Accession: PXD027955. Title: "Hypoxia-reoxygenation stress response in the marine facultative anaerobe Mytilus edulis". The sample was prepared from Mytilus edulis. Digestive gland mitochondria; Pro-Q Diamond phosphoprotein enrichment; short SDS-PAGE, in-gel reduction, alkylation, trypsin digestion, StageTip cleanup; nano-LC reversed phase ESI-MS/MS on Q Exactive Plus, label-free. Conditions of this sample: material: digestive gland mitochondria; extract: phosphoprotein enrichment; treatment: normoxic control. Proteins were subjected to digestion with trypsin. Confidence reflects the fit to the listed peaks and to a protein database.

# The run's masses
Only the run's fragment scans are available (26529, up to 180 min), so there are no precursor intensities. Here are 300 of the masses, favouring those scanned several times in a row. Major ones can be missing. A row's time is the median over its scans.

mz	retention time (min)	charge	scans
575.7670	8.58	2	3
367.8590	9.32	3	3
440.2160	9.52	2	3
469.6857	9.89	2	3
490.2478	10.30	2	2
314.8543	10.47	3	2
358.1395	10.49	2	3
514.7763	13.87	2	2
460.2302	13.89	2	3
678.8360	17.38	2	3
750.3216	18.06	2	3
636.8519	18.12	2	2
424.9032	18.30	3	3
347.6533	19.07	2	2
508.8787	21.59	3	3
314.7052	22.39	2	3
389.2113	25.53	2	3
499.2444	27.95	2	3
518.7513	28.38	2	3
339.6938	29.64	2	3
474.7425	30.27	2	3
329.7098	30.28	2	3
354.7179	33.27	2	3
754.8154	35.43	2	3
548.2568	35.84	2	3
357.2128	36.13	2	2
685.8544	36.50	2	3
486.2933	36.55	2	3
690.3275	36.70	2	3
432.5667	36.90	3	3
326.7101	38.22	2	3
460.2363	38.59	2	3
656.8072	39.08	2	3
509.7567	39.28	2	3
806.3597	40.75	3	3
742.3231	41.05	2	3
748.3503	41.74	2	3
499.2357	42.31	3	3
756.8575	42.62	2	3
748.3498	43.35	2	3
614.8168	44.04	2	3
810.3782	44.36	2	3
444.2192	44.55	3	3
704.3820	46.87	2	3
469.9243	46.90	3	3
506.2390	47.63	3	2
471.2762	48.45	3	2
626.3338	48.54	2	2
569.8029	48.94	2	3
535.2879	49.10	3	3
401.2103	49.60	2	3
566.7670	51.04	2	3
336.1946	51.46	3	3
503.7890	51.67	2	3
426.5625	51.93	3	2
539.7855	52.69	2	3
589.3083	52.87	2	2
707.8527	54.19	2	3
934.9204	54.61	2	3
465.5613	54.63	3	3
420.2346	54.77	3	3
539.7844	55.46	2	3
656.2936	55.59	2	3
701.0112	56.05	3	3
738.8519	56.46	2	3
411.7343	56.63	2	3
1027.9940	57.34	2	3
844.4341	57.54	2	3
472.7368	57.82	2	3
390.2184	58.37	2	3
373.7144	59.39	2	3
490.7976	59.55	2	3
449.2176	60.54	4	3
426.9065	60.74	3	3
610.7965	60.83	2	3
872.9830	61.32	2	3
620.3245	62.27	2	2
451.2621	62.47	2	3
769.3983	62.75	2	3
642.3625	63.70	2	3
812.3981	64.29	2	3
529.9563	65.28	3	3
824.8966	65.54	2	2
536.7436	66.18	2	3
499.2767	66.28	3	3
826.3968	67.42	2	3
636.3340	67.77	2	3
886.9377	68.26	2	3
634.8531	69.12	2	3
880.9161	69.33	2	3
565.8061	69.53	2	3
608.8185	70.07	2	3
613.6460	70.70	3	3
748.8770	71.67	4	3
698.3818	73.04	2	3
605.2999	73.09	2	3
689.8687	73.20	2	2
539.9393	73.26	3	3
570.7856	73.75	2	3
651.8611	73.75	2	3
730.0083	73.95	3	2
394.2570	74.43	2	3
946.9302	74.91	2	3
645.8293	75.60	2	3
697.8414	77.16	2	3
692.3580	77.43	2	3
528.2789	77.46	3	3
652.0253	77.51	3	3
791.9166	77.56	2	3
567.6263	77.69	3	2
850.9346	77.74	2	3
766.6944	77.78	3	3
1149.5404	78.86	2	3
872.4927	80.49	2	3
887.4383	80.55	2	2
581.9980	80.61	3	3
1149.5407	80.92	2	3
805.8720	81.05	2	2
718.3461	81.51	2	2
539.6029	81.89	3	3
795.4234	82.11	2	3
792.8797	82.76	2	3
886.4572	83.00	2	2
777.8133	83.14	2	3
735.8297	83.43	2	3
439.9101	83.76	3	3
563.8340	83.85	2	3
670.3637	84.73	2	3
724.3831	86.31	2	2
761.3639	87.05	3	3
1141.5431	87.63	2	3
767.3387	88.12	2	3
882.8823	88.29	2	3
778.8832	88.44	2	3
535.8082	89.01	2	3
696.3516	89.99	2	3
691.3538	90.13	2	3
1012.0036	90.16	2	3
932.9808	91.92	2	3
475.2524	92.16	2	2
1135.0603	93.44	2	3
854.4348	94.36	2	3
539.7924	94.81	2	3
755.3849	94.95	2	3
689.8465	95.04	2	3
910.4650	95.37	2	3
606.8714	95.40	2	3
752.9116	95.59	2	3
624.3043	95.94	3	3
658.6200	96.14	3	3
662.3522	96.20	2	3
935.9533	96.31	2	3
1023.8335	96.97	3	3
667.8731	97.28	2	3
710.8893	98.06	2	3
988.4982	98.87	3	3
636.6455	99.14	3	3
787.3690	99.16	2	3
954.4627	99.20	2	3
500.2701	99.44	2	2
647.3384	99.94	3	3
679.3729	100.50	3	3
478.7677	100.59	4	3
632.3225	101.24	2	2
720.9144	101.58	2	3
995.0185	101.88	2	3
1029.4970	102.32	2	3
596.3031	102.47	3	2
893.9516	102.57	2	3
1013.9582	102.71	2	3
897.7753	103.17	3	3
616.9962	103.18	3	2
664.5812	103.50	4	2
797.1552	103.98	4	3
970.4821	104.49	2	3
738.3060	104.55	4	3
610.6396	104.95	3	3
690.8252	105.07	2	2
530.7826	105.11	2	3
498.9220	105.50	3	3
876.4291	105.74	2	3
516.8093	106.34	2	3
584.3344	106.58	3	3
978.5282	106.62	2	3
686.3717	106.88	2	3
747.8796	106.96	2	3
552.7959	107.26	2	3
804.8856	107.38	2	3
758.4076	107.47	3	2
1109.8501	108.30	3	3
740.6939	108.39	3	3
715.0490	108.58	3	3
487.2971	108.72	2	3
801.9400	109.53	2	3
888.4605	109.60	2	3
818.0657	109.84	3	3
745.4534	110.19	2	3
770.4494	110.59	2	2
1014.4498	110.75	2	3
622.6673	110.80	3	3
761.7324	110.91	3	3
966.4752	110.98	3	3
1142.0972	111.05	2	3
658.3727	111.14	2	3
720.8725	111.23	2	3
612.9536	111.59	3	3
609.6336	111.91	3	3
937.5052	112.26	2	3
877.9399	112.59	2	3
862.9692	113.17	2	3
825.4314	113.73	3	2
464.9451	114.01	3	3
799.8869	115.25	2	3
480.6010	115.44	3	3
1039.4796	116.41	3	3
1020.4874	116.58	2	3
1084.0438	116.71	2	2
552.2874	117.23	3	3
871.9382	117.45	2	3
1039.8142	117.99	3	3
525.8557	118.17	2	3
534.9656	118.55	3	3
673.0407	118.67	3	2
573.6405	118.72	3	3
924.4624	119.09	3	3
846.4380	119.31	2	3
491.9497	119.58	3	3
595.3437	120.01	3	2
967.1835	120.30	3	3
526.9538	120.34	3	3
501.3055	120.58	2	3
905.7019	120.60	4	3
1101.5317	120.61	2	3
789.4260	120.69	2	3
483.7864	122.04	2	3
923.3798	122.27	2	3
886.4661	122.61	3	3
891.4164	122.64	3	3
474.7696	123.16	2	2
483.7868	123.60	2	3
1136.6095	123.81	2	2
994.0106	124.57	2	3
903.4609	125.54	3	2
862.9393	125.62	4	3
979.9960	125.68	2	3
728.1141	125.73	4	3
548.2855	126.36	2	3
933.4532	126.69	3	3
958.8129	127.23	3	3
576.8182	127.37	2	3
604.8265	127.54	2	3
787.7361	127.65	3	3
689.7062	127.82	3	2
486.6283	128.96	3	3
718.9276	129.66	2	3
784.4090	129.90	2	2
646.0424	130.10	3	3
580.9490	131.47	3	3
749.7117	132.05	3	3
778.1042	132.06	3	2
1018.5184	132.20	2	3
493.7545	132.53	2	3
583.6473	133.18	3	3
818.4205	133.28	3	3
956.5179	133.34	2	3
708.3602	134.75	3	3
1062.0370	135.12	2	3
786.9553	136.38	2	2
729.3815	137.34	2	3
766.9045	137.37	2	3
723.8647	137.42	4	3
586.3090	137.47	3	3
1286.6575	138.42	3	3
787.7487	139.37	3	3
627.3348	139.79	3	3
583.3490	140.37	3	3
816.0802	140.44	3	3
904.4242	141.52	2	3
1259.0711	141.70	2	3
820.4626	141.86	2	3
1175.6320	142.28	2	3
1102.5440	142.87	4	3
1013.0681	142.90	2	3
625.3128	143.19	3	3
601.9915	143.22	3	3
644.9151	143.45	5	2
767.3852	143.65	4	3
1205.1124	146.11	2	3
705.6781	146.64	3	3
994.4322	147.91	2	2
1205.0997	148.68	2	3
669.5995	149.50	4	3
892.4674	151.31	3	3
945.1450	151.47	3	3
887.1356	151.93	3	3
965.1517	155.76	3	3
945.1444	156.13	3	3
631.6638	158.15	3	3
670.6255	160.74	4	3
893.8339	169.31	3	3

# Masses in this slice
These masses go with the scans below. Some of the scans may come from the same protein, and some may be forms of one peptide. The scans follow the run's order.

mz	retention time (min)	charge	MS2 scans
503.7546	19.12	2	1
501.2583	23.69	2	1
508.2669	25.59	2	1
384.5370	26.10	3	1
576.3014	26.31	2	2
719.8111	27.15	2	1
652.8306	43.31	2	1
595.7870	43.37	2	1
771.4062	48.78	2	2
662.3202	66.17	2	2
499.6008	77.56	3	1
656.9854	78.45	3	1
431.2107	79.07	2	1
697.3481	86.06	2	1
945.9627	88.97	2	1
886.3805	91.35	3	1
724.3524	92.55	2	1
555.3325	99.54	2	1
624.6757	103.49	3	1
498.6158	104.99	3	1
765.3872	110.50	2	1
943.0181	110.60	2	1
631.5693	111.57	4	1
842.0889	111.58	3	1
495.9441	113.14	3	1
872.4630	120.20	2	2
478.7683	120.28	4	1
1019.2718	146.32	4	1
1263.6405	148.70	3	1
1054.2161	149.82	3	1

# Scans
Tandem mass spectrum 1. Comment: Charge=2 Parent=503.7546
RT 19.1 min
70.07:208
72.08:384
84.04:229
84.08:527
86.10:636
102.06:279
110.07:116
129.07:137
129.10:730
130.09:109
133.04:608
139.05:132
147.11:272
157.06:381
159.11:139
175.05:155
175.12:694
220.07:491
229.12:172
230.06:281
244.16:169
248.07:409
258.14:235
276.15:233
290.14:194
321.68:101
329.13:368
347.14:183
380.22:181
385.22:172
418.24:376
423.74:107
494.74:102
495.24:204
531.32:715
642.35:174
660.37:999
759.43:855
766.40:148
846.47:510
Peptide candidates:
1. C(cam)SVELKDR 99%
From: 3-methyl-2-oxobutanoate dehydrogenase (2-methylpropanoyl-transferring) (MEDL_32571, A0A8S3SDW7)
What each peak is:
y5 660.37
y6 759.43
y4 531.32
y1 175.12
Imm-L/I 86.10
a1 133.04
Imm-K-NH3 84.08
y7 846.47
a2 220.07
b2 248.07
Imm-V 72.08
y3 418.24
b3-H2O 329.13
b2-H2O 230.06
Imm-E 102.06
Imm-E-H2O 84.04
precursor-NH3++ 495.24
y2 290.14
b3 347.14
y6++ 380.22
y5-H2O 642.35
int VE 229.12
y7++ 423.74
precursor-H2O++ 494.74
y5-H2O++ 321.68

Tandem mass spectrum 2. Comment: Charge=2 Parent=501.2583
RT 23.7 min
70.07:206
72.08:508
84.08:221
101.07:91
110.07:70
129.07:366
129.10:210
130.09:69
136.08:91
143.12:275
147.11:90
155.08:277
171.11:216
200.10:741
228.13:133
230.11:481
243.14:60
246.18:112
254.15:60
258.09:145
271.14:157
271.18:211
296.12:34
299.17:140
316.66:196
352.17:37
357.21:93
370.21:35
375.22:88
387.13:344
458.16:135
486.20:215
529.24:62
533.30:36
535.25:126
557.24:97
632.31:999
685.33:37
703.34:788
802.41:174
Peptide candidates:
1. AGAVAPC(cam)EVK 99%
From: 60S acidic ribosomal protein P0 (MEDL_26391, A0A8S3RZZ6)
What each peak is:
y5 632.31
y6 703.34
b3 200.10
Imm-V 72.08
b2 129.07
int PC(cam)E 387.13
int AV-CO 143.12
Imm-K-NH3 84.08
int AV 171.11
int PC(cam)EV 486.20
a4 271.18
y1-H2O 129.10
Imm-P 70.07
y5++ 316.66
y7 802.41
int PC(cam) 258.09
b4 299.17
int GAV 228.13
y4 535.25
y2 246.18
y3-H2O 357.21
a2 101.07
y1 147.11
y3 375.22
y1-NH3 130.09
y6-H2O 685.33
y6++ 352.17
b5 370.21

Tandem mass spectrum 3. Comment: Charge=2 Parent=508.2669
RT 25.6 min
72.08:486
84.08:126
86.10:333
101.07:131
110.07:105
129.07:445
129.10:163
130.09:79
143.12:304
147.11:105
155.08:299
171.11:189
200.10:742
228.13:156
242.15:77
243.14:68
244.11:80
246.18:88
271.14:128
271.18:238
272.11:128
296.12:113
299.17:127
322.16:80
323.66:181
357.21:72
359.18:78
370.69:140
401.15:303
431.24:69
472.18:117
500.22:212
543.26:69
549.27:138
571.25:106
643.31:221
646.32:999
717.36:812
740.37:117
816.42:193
Compared with scan 2, this peptide measures about 14.02 Da heavier. Recurring here: that scan's b2, b3, b4, y1 and y2. Moved by the same mass, divided by the ion's charge: scan 2's y4 to 549.27, y5 to 646.32, y5++ to 323.66, y6 to 717.36, y6++ to 359.18.
Peptide candidates:
1. AGAVAPC(pam)EVK 75%
From: 60S acidic ribosomal protein P0 (MEDL_26391, A0A8S3RZZ6), if the peptide is right
What each peak is:
y5 646.32
y6 717.36
b3 200.10
Imm-V 72.08
b2 129.07
int AV-CO 143.12
int PC(pam)E 401.15
a4 271.18
int PC(pam)EV 500.22
y7 816.42
int AV 171.11
y5++ 323.66
y1-H2O 129.10
int GAV 228.13
y4 549.27
a2 101.07
int PC(pam) 272.11
b4 299.17
Imm-K-NH3 84.08
y1 147.11
y2 246.18
int PC(pam)-CO 244.11
y1-NH3 130.09
y6++ 359.18
int AVA 242.15
y3-H2O 357.21

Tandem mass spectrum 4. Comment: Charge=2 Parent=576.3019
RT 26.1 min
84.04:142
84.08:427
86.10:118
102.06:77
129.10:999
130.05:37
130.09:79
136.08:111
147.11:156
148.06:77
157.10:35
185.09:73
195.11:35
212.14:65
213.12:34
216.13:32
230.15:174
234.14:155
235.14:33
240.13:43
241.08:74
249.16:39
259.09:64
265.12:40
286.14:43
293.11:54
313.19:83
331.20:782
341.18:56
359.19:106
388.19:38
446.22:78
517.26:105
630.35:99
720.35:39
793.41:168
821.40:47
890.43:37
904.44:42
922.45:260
Peptide candidates:
1. TKEYLADPSK 99%
From: 60S acidic ribosomal protein P0 (MEDL_26391, A0A8S3RZZ6)
What each peak is:
y1-H2O 129.10
y3 331.20
Imm-K-NH3 84.08
y8 922.45
b2 230.15
y7 793.41
y1 147.11
y2 234.14
Imm-E-H2O 84.04
Imm-L/I 86.10
Imm-Y 136.08
b3 359.19
y5 517.26
y6 630.35
y3-H2O 313.19
y1-NH3 130.09
y4 446.22
Imm-E 102.06
int PS 185.09
b2-H2O 212.14
b3-H2O 341.18
int EY 293.11
b7 821.40
y8-H2O 904.44
int EY-CO 265.12
int PS-CO 157.10
b2-NH3 213.12
y2-H2O 216.13

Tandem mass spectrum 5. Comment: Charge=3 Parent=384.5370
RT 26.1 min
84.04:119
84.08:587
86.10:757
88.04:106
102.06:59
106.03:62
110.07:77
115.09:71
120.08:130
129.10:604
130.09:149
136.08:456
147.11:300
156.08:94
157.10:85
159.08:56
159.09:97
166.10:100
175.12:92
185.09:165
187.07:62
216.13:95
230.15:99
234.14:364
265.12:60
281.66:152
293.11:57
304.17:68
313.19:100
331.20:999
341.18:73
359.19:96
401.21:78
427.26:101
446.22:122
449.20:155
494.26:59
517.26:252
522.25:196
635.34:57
Same neutral mass as scan 4, at another charge and at about the same time. Recurring here: that scan's b2, b3, y1, y2, y3, y4 and y5.
Peptide candidates:
1. TKEYLADPSK 99%
From: 60S acidic ribosomal protein P0 (MEDL_26391, A0A8S3RZZ6)
What each peak is:
y3 331.20
Imm-L/I 86.10
y1-H2O 129.10
Imm-K-NH3 84.08
Imm-Y 136.08
y2 234.14
y1 147.11
y5 517.26
b4 522.25
int PS 185.09
y1-NH3 130.09
y4 446.22
Imm-E-H2O 84.04
Imm-D 88.04
y3-H2O 313.19
y3++ 166.10
b2 230.15
b3 359.19
y2-H2O 216.13
y3-H2O++ 157.10
b3-H2O 341.18
int AD 187.07
int EY-CO 265.12
Imm-E 102.06
a4 494.26
b5 635.34
int EY 293.11
int AD-CO 159.08

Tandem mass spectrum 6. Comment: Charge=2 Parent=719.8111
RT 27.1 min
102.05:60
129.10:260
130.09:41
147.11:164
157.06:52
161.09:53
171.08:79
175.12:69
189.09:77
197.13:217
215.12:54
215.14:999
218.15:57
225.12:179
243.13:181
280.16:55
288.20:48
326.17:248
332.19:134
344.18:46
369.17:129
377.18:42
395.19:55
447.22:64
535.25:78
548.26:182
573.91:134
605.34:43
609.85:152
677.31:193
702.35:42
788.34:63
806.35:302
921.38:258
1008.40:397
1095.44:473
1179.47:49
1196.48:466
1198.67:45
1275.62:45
Peptide candidates:
1. ELTSSDEETDNAK 99%
From: Disco-interacting protein 2 homolog B,Disco-interacting protein 2 homolog C,Disco-interacting protein 2 homolog A,Disco-interacting protein 2,Disco-interacting protein 2 homolog B-A (MEDL_26089, A0A8S3RZ38)
What each peak is:
a2 215.14
y10 1095.44
y11 1196.48
y9 1008.40
y7 806.35
y1-H2O 129.10
y8 921.38
b3-H2O 326.17
y6 677.31
y5 548.26
b2 243.13
b2-H2O 225.12
y1 147.11
y3 332.19
int TS-H2O 171.08
int TS 189.09
y4 447.22
y7-H2O 788.34
a1 102.05
y2 218.15
int TS-CO 161.09
y11-NH3 1179.47
b3 344.18
y1-NH3 130.09

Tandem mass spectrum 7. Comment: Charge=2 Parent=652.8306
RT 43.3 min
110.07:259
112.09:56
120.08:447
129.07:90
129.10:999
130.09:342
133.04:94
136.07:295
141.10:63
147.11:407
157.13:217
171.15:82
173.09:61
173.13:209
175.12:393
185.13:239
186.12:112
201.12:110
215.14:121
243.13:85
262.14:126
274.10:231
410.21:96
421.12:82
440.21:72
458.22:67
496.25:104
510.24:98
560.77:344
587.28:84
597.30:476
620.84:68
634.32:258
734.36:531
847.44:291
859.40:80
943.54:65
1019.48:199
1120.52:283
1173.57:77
Peptide candidates:
1. LATGDIHTSYAR 99%
From: Disco-interacting protein 2 homolog B,Disco-interacting protein 2 homolog C,Disco-interacting protein 2 homolog A,Disco-interacting protein 2,Disco-interacting protein 2 homolog B-A (MEDL_26089, A0A8S3RZ38)
What each peak is:
y6 734.36
y5 597.30
y1 175.12
y10++ 560.77
Imm-Y 136.07
y7 847.44
y10 1120.52
Imm-H 110.07
b2 185.13
int TGD 274.10
a2 157.13
y9 1019.48
y4 496.25
y9++ 510.24
y11-H2O++ 587.28
y11-H2O 1173.57
b5-H2O 440.21
b5 458.22
int AT 173.09
Imm-R-NH3 112.09

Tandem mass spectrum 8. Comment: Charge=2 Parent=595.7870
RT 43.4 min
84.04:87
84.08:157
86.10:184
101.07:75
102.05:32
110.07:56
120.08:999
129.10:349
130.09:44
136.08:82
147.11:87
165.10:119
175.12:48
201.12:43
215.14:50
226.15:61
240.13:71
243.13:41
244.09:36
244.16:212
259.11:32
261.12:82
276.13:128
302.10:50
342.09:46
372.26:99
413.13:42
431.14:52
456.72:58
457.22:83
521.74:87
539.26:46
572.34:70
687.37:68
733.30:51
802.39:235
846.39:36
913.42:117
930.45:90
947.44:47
Peptide candidates:
1. (ac)-AFQDDAEKPK 99%
From: Adk (MEDL_53731, A0A8S3U7C8)
What each peak is:
Imm-F 120.08
y1-H2O 129.10
y7 802.39
y2 244.16
Imm-K-NH3 84.08
int FQ 276.13
y8-NH3 913.42
y3 372.26
y8 930.45
Imm-E-H2O 84.04
y1 147.11
y8-NH3++ 457.22
b2 261.12
Imm-Q 101.07
y5 572.34
y6 687.37
y2-H2O 226.15
y8-H2O++ 456.72
int DDAE 431.14
int DDA 302.10
y9++ 539.26
y1-NH3 130.09
int QD 244.09
Imm-E 102.05

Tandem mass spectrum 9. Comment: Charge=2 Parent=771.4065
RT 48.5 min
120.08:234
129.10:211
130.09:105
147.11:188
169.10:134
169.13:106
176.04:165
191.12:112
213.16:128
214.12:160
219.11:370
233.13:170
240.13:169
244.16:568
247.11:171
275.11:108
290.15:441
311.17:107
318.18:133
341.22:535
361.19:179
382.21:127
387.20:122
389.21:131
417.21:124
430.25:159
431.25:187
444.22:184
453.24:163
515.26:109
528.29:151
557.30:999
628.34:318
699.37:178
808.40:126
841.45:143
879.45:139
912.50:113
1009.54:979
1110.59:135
Peptide candidates:
1. FAAAATPAAAAAPAAGGGK 99%
From: 60S acidic ribosomal protein P0 (MEDL_26391, A0A8S3RZZ6)
What each peak is:
y7 557.30
y13 1009.54
b3 290.15
b2 219.11
y8 628.34
Imm-F 120.08
y1-H2O 129.10
y1 147.11
b4 361.19
y9 699.37
int PAA 240.13
int PAAAAA 453.24
int AAA 214.12
y11 841.45
y14 1110.59
int PA 169.10
y4 318.18
y5 389.21
int PAAAA 382.21
a2 191.12
b6-H2O 515.26
int PAAA 311.17
y1-NH3 130.09

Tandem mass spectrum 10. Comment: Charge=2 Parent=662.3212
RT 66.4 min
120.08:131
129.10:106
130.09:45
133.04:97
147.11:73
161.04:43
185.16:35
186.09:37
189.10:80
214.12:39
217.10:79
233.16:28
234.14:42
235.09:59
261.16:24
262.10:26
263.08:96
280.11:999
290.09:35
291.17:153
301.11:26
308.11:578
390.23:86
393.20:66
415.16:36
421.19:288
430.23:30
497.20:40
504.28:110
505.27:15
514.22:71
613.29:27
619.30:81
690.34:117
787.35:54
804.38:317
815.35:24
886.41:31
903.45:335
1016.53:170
Peptide candidates:
1. C(cam)FIVNADNVGSK 99%
From: 60S acidic ribosomal protein P0 (MEDL_26391, A0A8S3RZZ6)
What each peak is:
a2 280.11
b2 308.11
y9 903.45
y8 804.38
b3 421.19
y10 1016.53
y3 291.17
Imm-F 120.08
y7 690.34
y5 504.28
y1-H2O 129.10
a1 133.04
y4 390.23
y6 619.30
y1 147.11
a3 393.20
y8-NH3 787.35
y1-NH3 130.09
y2 234.14
int VN 214.12
int NA 186.09
int NADN 415.16
b2-H2O 290.09
int FI-CO 233.16
int NAD 301.11
int FI 261.16

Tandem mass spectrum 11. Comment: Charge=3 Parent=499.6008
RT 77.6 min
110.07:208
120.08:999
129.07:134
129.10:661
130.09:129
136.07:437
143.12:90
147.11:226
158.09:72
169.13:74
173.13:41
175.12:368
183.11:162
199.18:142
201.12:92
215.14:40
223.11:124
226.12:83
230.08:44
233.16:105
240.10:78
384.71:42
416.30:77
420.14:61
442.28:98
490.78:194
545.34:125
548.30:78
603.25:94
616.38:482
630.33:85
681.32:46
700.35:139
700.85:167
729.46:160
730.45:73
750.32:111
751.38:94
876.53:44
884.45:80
Peptide candidates:
1. QQSYNFLAEIKR 99%
From: Vesicle-associated membrane protein 7 (MEDL_2442, A0A8S3PT60)
What each peak is:
Imm-F 120.08
y5 616.38
Imm-Y 136.07
y1 175.12
y6 729.46
y4 545.34
b6-H2O 750.32
b5-H2O 603.25
b2-NH3 240.10
y3 416.30
y1-NH3 158.09
y7 876.53

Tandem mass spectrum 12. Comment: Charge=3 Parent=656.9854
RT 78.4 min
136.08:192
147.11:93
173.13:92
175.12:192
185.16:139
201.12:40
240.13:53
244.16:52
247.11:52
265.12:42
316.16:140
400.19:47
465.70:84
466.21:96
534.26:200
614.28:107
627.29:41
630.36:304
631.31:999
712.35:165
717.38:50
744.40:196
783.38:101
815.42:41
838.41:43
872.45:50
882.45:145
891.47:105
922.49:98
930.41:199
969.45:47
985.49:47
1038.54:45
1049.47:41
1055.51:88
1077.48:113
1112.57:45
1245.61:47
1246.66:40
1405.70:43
Peptide candidates:
1. DQRPQSAM(ox)FFLPGNTSR at M+1 99%
From: Disco-interacting protein 2 homolog B,Disco-interacting protein 2 homolog C,Disco-interacting protein 2 homolog A,Disco-interacting protein 2,Disco-interacting protein 2 homolog B-A (MEDL_26089, A0A8S3RZ38)
What each peak is:
y6 631.31
y5 534.26
b8 930.41
y7 744.40
y1 175.12
y6++ 316.16
b9 1077.48
y6-NH3 614.28
y8 891.47
b7 783.38
b8++ isotope 466.21
b8++ 465.70
b3 400.19
y9 1038.54

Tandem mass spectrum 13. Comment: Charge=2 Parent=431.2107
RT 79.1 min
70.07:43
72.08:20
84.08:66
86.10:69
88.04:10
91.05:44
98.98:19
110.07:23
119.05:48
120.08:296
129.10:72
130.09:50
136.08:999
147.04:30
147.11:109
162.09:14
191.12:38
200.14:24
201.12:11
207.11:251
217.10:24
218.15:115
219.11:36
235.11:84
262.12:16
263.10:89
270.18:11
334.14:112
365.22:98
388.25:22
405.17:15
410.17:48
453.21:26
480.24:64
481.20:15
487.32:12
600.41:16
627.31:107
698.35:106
Peptide candidates:
1. YAFDFAK 99%
From: Isocitrate dehydrogenase [NAD] subunit, mitochondrial (MEDL_25623, A0A8S3RXX1)
What each peak is:
Imm-Y 136.08
Imm-F 120.08
a2 207.11
y2 218.15
int AFD 334.14
y1 147.11
y5 627.31
y6 698.35
y3 365.22
int FD 263.10
b2 235.11
y1-H2O 129.10
Imm-K-NH3 84.08
y4 480.24
y1-NH3 130.09
int FDF 410.17
int AF-CO 191.12
int AF 219.11
y2-H2O 200.14
b2-H2O 217.10
y2-NH3 201.12
Imm-D 88.04

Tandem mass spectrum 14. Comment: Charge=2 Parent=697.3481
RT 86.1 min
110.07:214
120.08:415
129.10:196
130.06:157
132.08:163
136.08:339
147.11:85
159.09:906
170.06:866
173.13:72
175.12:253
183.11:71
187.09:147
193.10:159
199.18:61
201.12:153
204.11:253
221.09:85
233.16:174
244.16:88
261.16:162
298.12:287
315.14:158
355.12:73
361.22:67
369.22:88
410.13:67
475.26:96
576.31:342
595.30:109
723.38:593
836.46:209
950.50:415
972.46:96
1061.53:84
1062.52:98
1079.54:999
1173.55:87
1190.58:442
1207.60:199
Peptide candidates:
1. WQENLFTNSVR 99%
From: RP-S2 (MEDL_49016, A0A8S3TYX1)
What each peak is:
y9 1079.54
Imm-W 159.09
y6 723.38
y10-NH3 1190.58
Imm-F 120.08
y8 950.50
y5 576.31
b2-NH3 298.12
y1 175.12
y7 836.46
y10 1207.60
int LF-CO 233.16
int LF 261.16
b2 315.14
y10-H2O++ 595.30
y9-NH3 1062.52
y4 475.26
y9-H2O 1061.53
y3 361.22

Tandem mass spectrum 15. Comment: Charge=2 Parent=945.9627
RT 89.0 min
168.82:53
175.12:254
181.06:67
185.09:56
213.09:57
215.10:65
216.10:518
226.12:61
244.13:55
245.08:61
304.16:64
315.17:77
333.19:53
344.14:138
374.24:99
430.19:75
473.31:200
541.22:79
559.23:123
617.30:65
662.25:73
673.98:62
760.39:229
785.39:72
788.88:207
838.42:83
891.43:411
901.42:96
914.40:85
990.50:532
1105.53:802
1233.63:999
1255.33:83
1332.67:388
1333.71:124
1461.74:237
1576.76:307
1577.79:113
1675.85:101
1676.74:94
Peptide candidates:
1. SQVDEVKDVMTQNIER 99%
From: Vesicle-associated membrane protein 7 (MEDL_2442, A0A8S3PT60)
What each peak is:
y10 1233.63
y9 1105.53
y8 990.50
b2 216.10
y7 891.43
y13 1576.76
y1 175.12
y12 1461.74
y6 760.39
y13++ 788.88
int VDE 344.14
b5 559.23
y14 1675.85
b8 901.42
y14++ 838.42
b5-H2O 541.22
b3 315.17
b4 430.19
b14-H2O++ 785.39
y10++ 617.30
int VD 215.10
y2 304.16
int DE 245.08
int KD 244.13

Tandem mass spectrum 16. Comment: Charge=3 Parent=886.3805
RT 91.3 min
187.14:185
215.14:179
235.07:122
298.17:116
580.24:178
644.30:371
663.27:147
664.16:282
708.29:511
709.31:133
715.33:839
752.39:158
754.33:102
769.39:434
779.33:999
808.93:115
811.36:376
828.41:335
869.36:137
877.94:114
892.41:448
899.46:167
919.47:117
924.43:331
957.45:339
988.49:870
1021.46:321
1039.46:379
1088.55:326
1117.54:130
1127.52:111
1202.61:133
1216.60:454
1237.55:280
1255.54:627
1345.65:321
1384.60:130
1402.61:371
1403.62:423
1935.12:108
Peptide candidates:
1. AVSAESHELDSEFSM(ox)ELAQEM(ox)ER 90%
From: Vesicle-associated membrane protein 7 (MEDL_2442, A0A8S3PT60)
What each peak is:
y6 779.33
y6-CH4SO 715.33
b12 1255.54
y5 708.29
y7 892.41
b10 1039.46
b8 811.36
b13 1402.61
y5-CH4SO 644.30
y7-CH4SO 828.41
b9 924.43
y8 1021.46
b12-H2O 1237.55
y4 580.24
b13-H2O 1384.60
int SM(ox) 235.07

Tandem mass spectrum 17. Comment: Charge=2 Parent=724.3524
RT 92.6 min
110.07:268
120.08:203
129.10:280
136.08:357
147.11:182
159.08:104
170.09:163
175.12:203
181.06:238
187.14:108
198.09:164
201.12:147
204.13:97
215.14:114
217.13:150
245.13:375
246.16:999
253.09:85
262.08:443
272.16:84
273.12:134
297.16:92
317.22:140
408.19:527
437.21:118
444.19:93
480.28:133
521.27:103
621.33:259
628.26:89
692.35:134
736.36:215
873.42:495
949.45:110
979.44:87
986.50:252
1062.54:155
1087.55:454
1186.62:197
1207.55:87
Peptide candidates:
1. NM(ox)VTLHDLFDAR 99%
From: RP-S2 (MEDL_49016, A0A8S3TYX1)
What each peak is:
y2 246.16
y7 873.42
y9 1087.55
b2 262.08
Imm-H 110.07
y5 621.33
y8 986.50
y6 736.36
y1 175.12
Imm-F 120.08
y10 1186.62
b2-CH4SO 198.09
int VT 201.12
precursor-CH4SO++ 692.35
y7++ 437.21
int TL 215.14
int TL-CO 187.14
b4-H2O 444.19
b3-CH4SO 297.16
int HD 253.09

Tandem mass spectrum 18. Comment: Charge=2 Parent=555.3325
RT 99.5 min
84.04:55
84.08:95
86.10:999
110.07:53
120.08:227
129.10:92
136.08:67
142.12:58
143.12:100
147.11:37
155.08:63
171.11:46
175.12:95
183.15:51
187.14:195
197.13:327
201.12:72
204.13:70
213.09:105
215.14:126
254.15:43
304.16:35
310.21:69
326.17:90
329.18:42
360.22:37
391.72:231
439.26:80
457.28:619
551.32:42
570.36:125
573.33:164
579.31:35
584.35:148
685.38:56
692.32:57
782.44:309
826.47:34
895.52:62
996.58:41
Peptide candidates:
1. ITLPDIPGVGK 99%
From: Uncharacterized protein (MEDL_28422, A0A8S3SC85)
What each peak is:
Imm-L/I 86.10
y5 457.28
b2-H2O 197.13
y8 782.44
y8++ 391.72
a2 187.14
b2 215.14
y6 570.36
int PD 213.09
Imm-K-NH3 84.08
y1-H2O 129.10
int LPD 326.17
y9-H2O++ 439.26
y2 204.13
b3-H2O 310.21
int PG 155.08
y9 895.52
y7 685.38
int PGV 254.15
y10 996.58
y1 147.11
y4 360.22
int PDIPGV 579.31

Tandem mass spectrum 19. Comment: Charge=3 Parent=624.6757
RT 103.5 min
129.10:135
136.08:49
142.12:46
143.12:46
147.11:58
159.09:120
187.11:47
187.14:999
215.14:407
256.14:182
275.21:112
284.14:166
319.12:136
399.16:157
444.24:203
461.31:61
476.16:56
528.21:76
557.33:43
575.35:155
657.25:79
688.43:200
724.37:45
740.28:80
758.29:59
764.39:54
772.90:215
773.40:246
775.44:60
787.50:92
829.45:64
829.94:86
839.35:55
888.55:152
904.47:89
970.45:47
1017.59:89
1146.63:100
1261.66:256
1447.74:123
Peptide candidates:
1. TILPWDEETVINSVKK 99%
From: 3-methyl-2-oxobutanoate dehydrogenase (2-methylpropanoyl-transferring) (MEDL_32571, A0A8S3SDW7)
What each peak is:
a2 187.14
b2 215.14
y11 1261.66
y13++ isotope 773.40
y13++ 772.90
y6 688.43
int PW-CO 256.14
int PW 284.14
int PWD 399.16
y5 575.35
y8 888.55
y1-H2O 129.10
y12 1447.74
Imm-W 159.09
y2 275.21
y10 1146.63
y7 787.50
y9 1017.59
int PWDEE 657.25
int PWDE 528.21
y4 461.31
int PWDEET 758.29
y1 147.11
y13-NH3++ 764.39
int SV 187.11
y12++ 724.37

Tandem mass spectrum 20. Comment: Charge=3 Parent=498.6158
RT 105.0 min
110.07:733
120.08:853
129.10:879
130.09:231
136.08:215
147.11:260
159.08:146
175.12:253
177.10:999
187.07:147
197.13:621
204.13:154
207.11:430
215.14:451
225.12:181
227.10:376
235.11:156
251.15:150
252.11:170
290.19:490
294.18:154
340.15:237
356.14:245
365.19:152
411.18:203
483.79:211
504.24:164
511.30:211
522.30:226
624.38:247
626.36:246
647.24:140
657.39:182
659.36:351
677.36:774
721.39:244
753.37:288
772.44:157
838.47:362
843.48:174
Peptide candidates:
1. ELDAVKDVLNHLK 99%
From: Uncharacterized protein (MEDL_28422, A0A8S3SC85)
What each peak is:
y1-H2O 129.10
Imm-H 110.07
a2 215.14
y7 838.47
b7-H2O 753.37
y1 147.11
y5 624.38
y11++ 626.36
b3-H2O 340.15
y1-NH3 130.09
y8++ 483.79
y4 511.30
b4-H2O 411.18
b2-H2O 225.12
int LNH 365.19

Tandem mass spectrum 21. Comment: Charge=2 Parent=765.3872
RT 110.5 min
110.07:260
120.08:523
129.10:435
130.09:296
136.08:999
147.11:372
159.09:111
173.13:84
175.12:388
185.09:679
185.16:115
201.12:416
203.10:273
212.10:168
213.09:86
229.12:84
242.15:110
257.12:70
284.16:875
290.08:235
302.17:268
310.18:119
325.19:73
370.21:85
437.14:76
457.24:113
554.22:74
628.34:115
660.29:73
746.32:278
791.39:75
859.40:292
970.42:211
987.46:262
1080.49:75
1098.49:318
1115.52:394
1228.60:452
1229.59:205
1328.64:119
Peptide candidates:
1. TTVIQQLC(cam)EFYK 99%
From: Adk (MEDL_53731, A0A8S3U7C8)
What each peak is:
Imm-Y 136.08
b3-H2O 284.16
b2-H2O 185.09
Imm-F 120.08
y9 1228.60
y1-H2O 129.10
int TV 201.12
y8 1115.52
y1 147.11
y8-NH3 1098.49
y1-NH3 130.09
y6 859.40
y5 746.32
b2 203.10
b3 302.17
y7 987.46
int C(cam)E 290.08
y2 310.18
y3 457.24
int IQ 242.15
int IQQ 370.21
int TV-CO 173.13
int C(cam)EF 437.14
int QQ 257.12

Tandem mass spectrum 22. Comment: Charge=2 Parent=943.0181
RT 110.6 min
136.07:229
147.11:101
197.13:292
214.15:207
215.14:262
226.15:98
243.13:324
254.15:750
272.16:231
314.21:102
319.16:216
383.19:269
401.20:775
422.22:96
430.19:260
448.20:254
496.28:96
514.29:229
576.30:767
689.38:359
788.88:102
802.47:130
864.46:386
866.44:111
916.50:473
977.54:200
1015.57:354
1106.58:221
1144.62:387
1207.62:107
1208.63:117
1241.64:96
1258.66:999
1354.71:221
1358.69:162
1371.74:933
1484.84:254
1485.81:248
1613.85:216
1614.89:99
Peptide candidates:
1. GTIEILNEVNLIKEGDK 99%
From: 60S acidic ribosomal protein P0 (MEDL_26391, A0A8S3RZZ6)
What each peak is:
y11 1258.66
y12 1371.74
b4 401.20
y5 576.30
b3-H2O 254.15
y8 916.50
y10 1144.62
y6 689.38
y9 1015.57
int IE 243.13
int TI-H2O 197.13
b4-H2O 383.19
int TI 215.14
y4-H2O 430.19
y4 448.20
y13 1484.84
b3 272.16
b5 514.29
y12-NH3 1354.71
y3 319.16
y7 802.47
y1 147.11
y11-NH3 1241.64
b5-H2O 496.28

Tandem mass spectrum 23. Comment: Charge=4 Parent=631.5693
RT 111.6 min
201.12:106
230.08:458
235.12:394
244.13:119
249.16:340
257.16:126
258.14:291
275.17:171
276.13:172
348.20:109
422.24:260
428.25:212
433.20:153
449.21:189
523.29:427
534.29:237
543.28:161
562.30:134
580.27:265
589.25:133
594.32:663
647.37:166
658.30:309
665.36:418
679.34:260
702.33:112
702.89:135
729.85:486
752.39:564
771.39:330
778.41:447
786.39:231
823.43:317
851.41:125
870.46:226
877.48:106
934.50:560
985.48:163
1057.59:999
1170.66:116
Peptide candidates:
1. GEKLDDLVDKTEDLEASAATFQK 99%
From: Vesicle-associated membrane protein 7 (MEDL_2442, A0A8S3PT60)
What each peak is:
y5 594.32
y7 752.39
b13++ 729.85
y4 523.29
y6 665.36
b7 771.39
y8 823.43
b6 658.30
y2-NH3 258.14
y3 422.24
b14++ 786.39
b8 870.46
b4 428.25
int FQ 276.13
y2 275.17
b9 985.48
b5 543.28
y2-H2O 257.16
int DK 244.13

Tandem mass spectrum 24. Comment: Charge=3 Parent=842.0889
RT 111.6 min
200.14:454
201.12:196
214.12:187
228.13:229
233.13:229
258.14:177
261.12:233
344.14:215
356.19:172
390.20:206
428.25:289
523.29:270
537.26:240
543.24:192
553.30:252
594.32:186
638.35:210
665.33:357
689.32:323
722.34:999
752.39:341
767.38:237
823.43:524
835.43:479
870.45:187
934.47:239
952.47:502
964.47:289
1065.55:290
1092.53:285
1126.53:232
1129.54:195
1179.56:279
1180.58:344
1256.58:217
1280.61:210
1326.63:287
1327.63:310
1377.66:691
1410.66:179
Peptide candidates:
1. GEKLDDLVDKTEDLEASAATFQK at M+1 90%
From: Vesicle-associated membrane protein 7 (MEDL_2442, A0A8S3PT60)
What each peak is:
y8 823.43
y9 952.47
y11 1180.58
y7 752.39
b12-NH3 isotope 1327.63
y10 1065.55
b4 428.25
b12-NH3 1326.63
y4 523.29
y9-H2O 934.47
int LDD 344.14
b8 870.45
y5 594.32
y13 1410.66
y2-NH3 258.14

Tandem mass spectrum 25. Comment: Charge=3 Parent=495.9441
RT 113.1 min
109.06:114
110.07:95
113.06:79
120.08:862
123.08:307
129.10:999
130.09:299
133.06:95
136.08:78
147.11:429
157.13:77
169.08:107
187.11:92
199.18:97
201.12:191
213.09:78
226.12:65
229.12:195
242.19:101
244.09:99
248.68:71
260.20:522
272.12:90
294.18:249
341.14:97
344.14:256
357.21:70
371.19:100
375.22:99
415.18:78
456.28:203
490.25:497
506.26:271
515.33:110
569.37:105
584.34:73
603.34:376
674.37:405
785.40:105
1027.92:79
Peptide candidates:
1. IKDVIDQAIDDLK 99%
From: Adk (MEDL_53731, A0A8S3U7C8)
What each peak is:
y1-H2O 129.10
y2 260.20
y4 490.25
y1 147.11
y6 674.37
y5 603.34
y1-NH3 130.09
int IDD 344.14
b4 456.28
b5 569.37
y7-NH3 785.40
b2 242.19
y3 375.22
int AIDD 415.18
b3 357.21

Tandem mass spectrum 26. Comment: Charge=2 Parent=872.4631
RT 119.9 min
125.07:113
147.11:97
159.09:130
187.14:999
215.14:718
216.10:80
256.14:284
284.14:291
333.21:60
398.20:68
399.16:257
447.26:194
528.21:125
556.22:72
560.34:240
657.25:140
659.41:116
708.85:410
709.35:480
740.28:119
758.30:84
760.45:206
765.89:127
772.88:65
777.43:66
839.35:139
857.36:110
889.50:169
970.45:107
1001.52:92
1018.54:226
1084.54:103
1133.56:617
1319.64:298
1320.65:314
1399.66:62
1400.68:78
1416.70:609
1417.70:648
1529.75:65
Relative to scan 19, the neutral mass is about 128.09 Da lighter. The peaks in common include that scan's b2 and y1. Shifted by that mass: that scan's y4 to 333.21 (y3 here), y5 to 447.26 (y4 here), y6 to 560.34 (y5 here), y7 to 659.41 (y6 here), y8 to 760.45 (y7 here).
Peptide candidates:
1. TILPWDEETVINSVK 99%
From: 3-methyl-2-oxobutanoate dehydrogenase (2-methylpropanoyl-transferring) (MEDL_32571, A0A8S3SDW7)
What each peak is:
a2 187.14
b2 215.14
y12 isotope 1417.70
y10 1133.56
y12 1416.70
y12++ isotope 709.35
y12++ 708.85
y11 isotope 1320.65
y11 1319.64
int PW 284.14
int PW-CO 256.14
int PWD 399.16
y5 560.34
y9 1018.54
y7 760.45
y4 447.26
y8 889.50
int PWDEE 657.25
Imm-W 159.09
int PWDE 528.21
y6 659.41
y1 147.11
y9-NH3 1001.52
int PWDEET 758.30
y12-NH3 isotope 1400.68
y12-NH3 1399.66
y3 333.21

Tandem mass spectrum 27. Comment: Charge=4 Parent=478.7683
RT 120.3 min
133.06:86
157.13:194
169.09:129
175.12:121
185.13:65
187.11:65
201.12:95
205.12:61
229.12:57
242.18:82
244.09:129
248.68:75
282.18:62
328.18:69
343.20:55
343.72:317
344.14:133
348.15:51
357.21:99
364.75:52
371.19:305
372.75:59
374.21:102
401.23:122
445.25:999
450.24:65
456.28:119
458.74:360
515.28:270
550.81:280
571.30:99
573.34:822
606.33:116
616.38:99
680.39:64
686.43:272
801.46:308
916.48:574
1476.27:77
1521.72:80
Against scan 25, this peptide measures about 426.23 Da heavier. Shared peaks include that scan's b2, b3 and b4. Moved by the same mass: scan 25's y1 to 573.34 (y5 here), y2 to 686.43 (y6 here), y3 to 801.46 (y7 here), y4 to 916.48 (y8 here).
Peptide candidates:
1. IKDVIDQAIDDLKAQAR 99%
From: Adk (MEDL_53731, A0A8S3U7C8)
What each peak is:
y4 445.25
y5 573.34
y8 916.48
y8++ 458.74
y6++ 343.72
y7 801.46
y10++ 550.81
y6 686.43
y9++ 515.28
int AI-CO 157.13
int IDD 344.14
int DQ 244.09
y7++ 401.23
y1 175.12
b4 456.28
y11-NH3++ 606.33
y3 374.21
b3 357.21
int ID-CO 201.12
b2 242.18
int DVI 328.18
y8-NH3++ 450.24
int AI 185.13
int ID 229.12
int KDV 343.20

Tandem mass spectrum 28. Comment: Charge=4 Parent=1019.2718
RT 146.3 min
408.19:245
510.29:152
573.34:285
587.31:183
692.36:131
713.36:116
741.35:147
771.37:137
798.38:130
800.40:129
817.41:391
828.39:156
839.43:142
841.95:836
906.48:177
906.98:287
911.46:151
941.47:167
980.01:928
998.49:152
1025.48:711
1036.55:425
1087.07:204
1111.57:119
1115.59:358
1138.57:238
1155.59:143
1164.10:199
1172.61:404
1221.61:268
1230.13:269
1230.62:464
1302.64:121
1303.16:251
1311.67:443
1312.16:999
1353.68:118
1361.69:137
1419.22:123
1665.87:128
Peptide candidates:
1. ISPFYYGLGIQNVYDNGTIFEPAILDIKDEDLRER 99%
From: 60S acidic ribosomal protein P0 (MEDL_26391, A0A8S3RZZ6)
What each peak is:
y16++ 980.01
y14++ 841.95
y21++ isotope 1230.62
y22++ 1311.67
y17++ 1036.55
y20++ 1172.61
y6 817.41
y19++ 1115.59
y15++ isotope 906.98
y4 573.34
y21++ 1230.13
b11-H2O 1221.61
int PFY 408.19
y18++ 1087.07
y20-NH3++ 1164.10
y9++ 587.31
y15++ 906.48
b8 941.47
b7 828.39
int PAILD 510.29
b9 998.49
int PFYYGL 741.35
b6 771.37
y11-H2O++ 692.36
y14-NH3 1665.87
y22-H2O++ 1302.64
b10 1111.57
b12 1353.68

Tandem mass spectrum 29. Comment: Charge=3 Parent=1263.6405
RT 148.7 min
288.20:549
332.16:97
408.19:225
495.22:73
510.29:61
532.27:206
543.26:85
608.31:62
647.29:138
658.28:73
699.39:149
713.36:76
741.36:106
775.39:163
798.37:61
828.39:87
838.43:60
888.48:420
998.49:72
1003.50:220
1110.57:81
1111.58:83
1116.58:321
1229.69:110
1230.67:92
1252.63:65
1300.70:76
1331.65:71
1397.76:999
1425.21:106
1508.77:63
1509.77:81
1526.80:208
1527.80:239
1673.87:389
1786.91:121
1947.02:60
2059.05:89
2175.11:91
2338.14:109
Compared with scan 28, the neutral mass is about 285.16 Da lighter. Shared peaks include scan 28's b7, b9 and b10. Shifted by that mass, divided by the ion's charge: that scan's y14++ to 699.39 (y12++ here).
Peptide candidates:
1. ISPFYYGLGIQNVYDNGTIFEPAILDIKDEDLR 99%
From: 60S acidic ribosomal protein P0 (MEDL_26391, A0A8S3RZZ6)
What each peak is:
y12 1397.76
y2 288.20
y7 888.48
y14 1673.87
y9 1116.58
y13 isotope 1527.80
int PFY 408.19
y8 1003.50
y13 1526.80
y4 532.27
y6 775.39
y12++ 699.39
y5 647.29
y10 1229.69
int PFYYGL 741.36
int SPF 332.16
y18 2059.05
b7 828.39
b10 1111.58
y27++ 1509.77
y11 1300.70
int SPFY 495.22
b9 998.49
y13-H2O 1508.77
b5 608.31
int PAILD 510.29

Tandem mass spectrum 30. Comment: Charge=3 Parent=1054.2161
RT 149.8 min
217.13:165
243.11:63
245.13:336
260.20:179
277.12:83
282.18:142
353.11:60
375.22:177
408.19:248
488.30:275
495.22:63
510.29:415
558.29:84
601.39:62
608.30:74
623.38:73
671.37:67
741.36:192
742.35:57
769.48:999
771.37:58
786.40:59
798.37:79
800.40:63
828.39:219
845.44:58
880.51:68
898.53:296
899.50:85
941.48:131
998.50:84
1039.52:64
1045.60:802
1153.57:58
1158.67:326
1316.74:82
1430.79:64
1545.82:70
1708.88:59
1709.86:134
Compared with scan 29, this peptide measures about 628.27 Da lighter. The peaks in common include that scan's b5, b7 and b9. Moved by the same mass: that scan's y7 to 260.20 (y2 here), y8 to 375.22 (y3 here), y9 to 488.30 (y4 here), y12 to 769.48 (y7 here), y13 to 898.53 (y8 here).
Peptide candidates:
1. ISPFYYGLGIQNVYDNGTIFEPAILDIK 99%
From: 60S acidic ribosomal protein P0 (MEDL_26391, A0A8S3RZZ6)
What each peak is:
y7 769.48
y9 1045.60
int PAILD 510.29
int PF 245.13
y10 1158.67
y8 898.53
y4 488.30
int PFY 408.19
b7 828.39
int PFYYGL 741.36
y2 260.20
y3 375.22
int PF-CO 217.13
int PAI 282.18
b8 941.48
b9 998.50
int FE 277.12
y12 1316.74
b5 608.30
int PAILDI 623.38
y14 1545.82
y8-H2O 880.51
y13 1430.79
int SPFY 495.22
a7 800.40
int QN 243.11
y5 601.39
y15 1708.88
b6 771.37

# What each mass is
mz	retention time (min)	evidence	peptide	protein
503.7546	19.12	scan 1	C(cam)SVELKDR	3-methyl-2-oxobutanoate dehydrogenase (2-methylpropanoyl-transferring) (A0A8S3SDW7)
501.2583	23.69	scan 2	AGAVAPC(cam)EVK	60S acidic ribosomal protein P0 (A0A8S3RZZ6)
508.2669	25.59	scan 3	AGAVAPC(pam)EVK (uncertain)	60S acidic ribosomal protein P0 (A0A8S3RZZ6), if the peptide is right
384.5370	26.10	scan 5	TKEYLADPSK	60S acidic ribosomal protein P0 (A0A8S3RZZ6)
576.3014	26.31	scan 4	TKEYLADPSK	60S acidic ribosomal protein P0 (A0A8S3RZZ6)
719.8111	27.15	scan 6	ELTSSDEETDNAK	Disco-interacting protein 2 homolog B,Disco-interacting protein 2 homolog C,Disco-interacting protein 2 homolog A,Disco-interacting protein 2,Disco-interacting protein 2 homolog B-A (A0A8S3RZ38)
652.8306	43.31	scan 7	LATGDIHTSYAR	Disco-interacting protein 2 homolog B,Disco-interacting protein 2 homolog C,Disco-interacting protein 2 homolog A,Disco-interacting protein 2,Disco-interacting protein 2 homolog B-A (A0A8S3RZ38)
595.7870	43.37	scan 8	(ac)-AFQDDAEKPK	Adk (A0A8S3U7C8)
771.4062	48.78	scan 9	FAAAATPAAAAAPAAGGGK	60S acidic ribosomal protein P0 (A0A8S3RZZ6)
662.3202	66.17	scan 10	C(cam)FIVNADNVGSK	60S acidic ribosomal protein P0 (A0A8S3RZZ6)
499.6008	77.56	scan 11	QQSYNFLAEIKR	Vesicle-associated membrane protein 7 (A0A8S3PT60)
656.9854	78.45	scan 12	DQRPQSAM(ox)FFLPGNTSR at M+1	Disco-interacting protein 2 homolog B,Disco-interacting protein 2 homolog C,Disco-interacting protein 2 homolog A,Disco-interacting protein 2,Disco-interacting protein 2 homolog B-A (A0A8S3RZ38)
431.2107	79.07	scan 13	YAFDFAK	Isocitrate dehydrogenase [NAD] subunit, mitochondrial (A0A8S3RXX1)
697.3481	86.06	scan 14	WQENLFTNSVR	RP-S2 (A0A8S3TYX1)
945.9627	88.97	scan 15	SQVDEVKDVMTQNIER	Vesicle-associated membrane protein 7 (A0A8S3PT60)
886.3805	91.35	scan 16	AVSAESHELDSEFSM(ox)ELAQEM(ox)ER	Vesicle-associated membrane protein 7 (A0A8S3PT60)
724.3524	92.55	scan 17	NM(ox)VTLHDLFDAR	RP-S2 (A0A8S3TYX1)
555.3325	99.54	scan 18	ITLPDIPGVGK	Uncharacterized protein (A0A8S3SC85)
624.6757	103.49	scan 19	TILPWDEETVINSVKK	3-methyl-2-oxobutanoate dehydrogenase (2-methylpropanoyl-transferring) (A0A8S3SDW7)
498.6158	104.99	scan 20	ELDAVKDVLNHLK	Uncharacterized protein (A0A8S3SC85)
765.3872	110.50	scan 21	TTVIQQLC(cam)EFYK	Adk (A0A8S3U7C8)
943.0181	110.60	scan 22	GTIEILNEVNLIKEGDK	60S acidic ribosomal protein P0 (A0A8S3RZZ6)
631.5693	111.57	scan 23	GEKLDDLVDKTEDLEASAATFQK	Vesicle-associated membrane protein 7 (A0A8S3PT60)
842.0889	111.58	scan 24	GEKLDDLVDKTEDLEASAATFQK at M+1	Vesicle-associated membrane protein 7 (A0A8S3PT60)
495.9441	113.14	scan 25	IKDVIDQAIDDLK	Adk (A0A8S3U7C8)
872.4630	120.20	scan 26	TILPWDEETVINSVK	3-methyl-2-oxobutanoate dehydrogenase (2-methylpropanoyl-transferring) (A0A8S3SDW7)
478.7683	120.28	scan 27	IKDVIDQAIDDLKAQAR	Adk (A0A8S3U7C8)
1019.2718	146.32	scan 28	ISPFYYGLGIQNVYDNGTIFEPAILDIKDEDLRER	60S acidic ribosomal protein P0 (A0A8S3RZZ6)
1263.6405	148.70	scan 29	ISPFYYGLGIQNVYDNGTIFEPAILDIKDEDLR	60S acidic ribosomal protein P0 (A0A8S3RZZ6)
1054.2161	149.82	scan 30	ISPFYYGLGIQNVYDNGTIFEPAILDIK	60S acidic ribosomal protein P0 (A0A8S3RZZ6)

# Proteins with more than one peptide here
- Scans 1, 19 and 26: 3 peptides of 3-methyl-2-oxobutanoate dehydrogenase (2-methylpropanoyl-transferring) (MEDL_32571, A0A8S3SDW7). These scans cover residues 83-90 and 261-276 of its 348 residues.
- Scans 2, 4, 5, 9, 10, 22, 28, 29 and 30: 8 peptides of 60S acidic ribosomal protein P0 (MEDL_26391, A0A8S3RZZ6). These scans cover residues 27-38, 113-122, 150-166, 180-214 and 265-293 of its 315 residues. Scan 3 may belong here too.
- Scans 6, 7 and 12: 3 peptides of Disco-interacting protein 2 homolog B,Disco-interacting protein 2 homolog C,Disco-interacting protein 2 homolog A,Disco-interacting protein 2,Disco-interacting protein 2 homolog B-A (MEDL_26089, A0A8S3RZ38). These scans cover residues 170-186, 870-882 and 1318-1329 of its 1490 residues.
- Scans 8, 21, 25 and 27: 4 peptides of Adk (MEDL_53731, A0A8S3U7C8). These scans cover residues 2-11, 371-382 and 388-404 of its 712 residues.
- Scans 11, 15, 16, 23 and 24: 4 peptides of Vesicle-associated membrane protein 7 (MEDL_2442, A0A8S3PT60). These scans cover residues 43-54, 65-87, 99-114 and 119-141 of its 203 residues.
- Scans 14 and 17: 2 peptides of RP-S2 (MEDL_49016, A0A8S3TYX1). These scans cover residues 89-100 and 183-193 of its 251 residues.
- Scans 18 and 20: 2 peptides of Uncharacterized protein (MEDL_28422, A0A8S3SC85). These scans cover residues 441-451 and 471-483 of its 589 residues.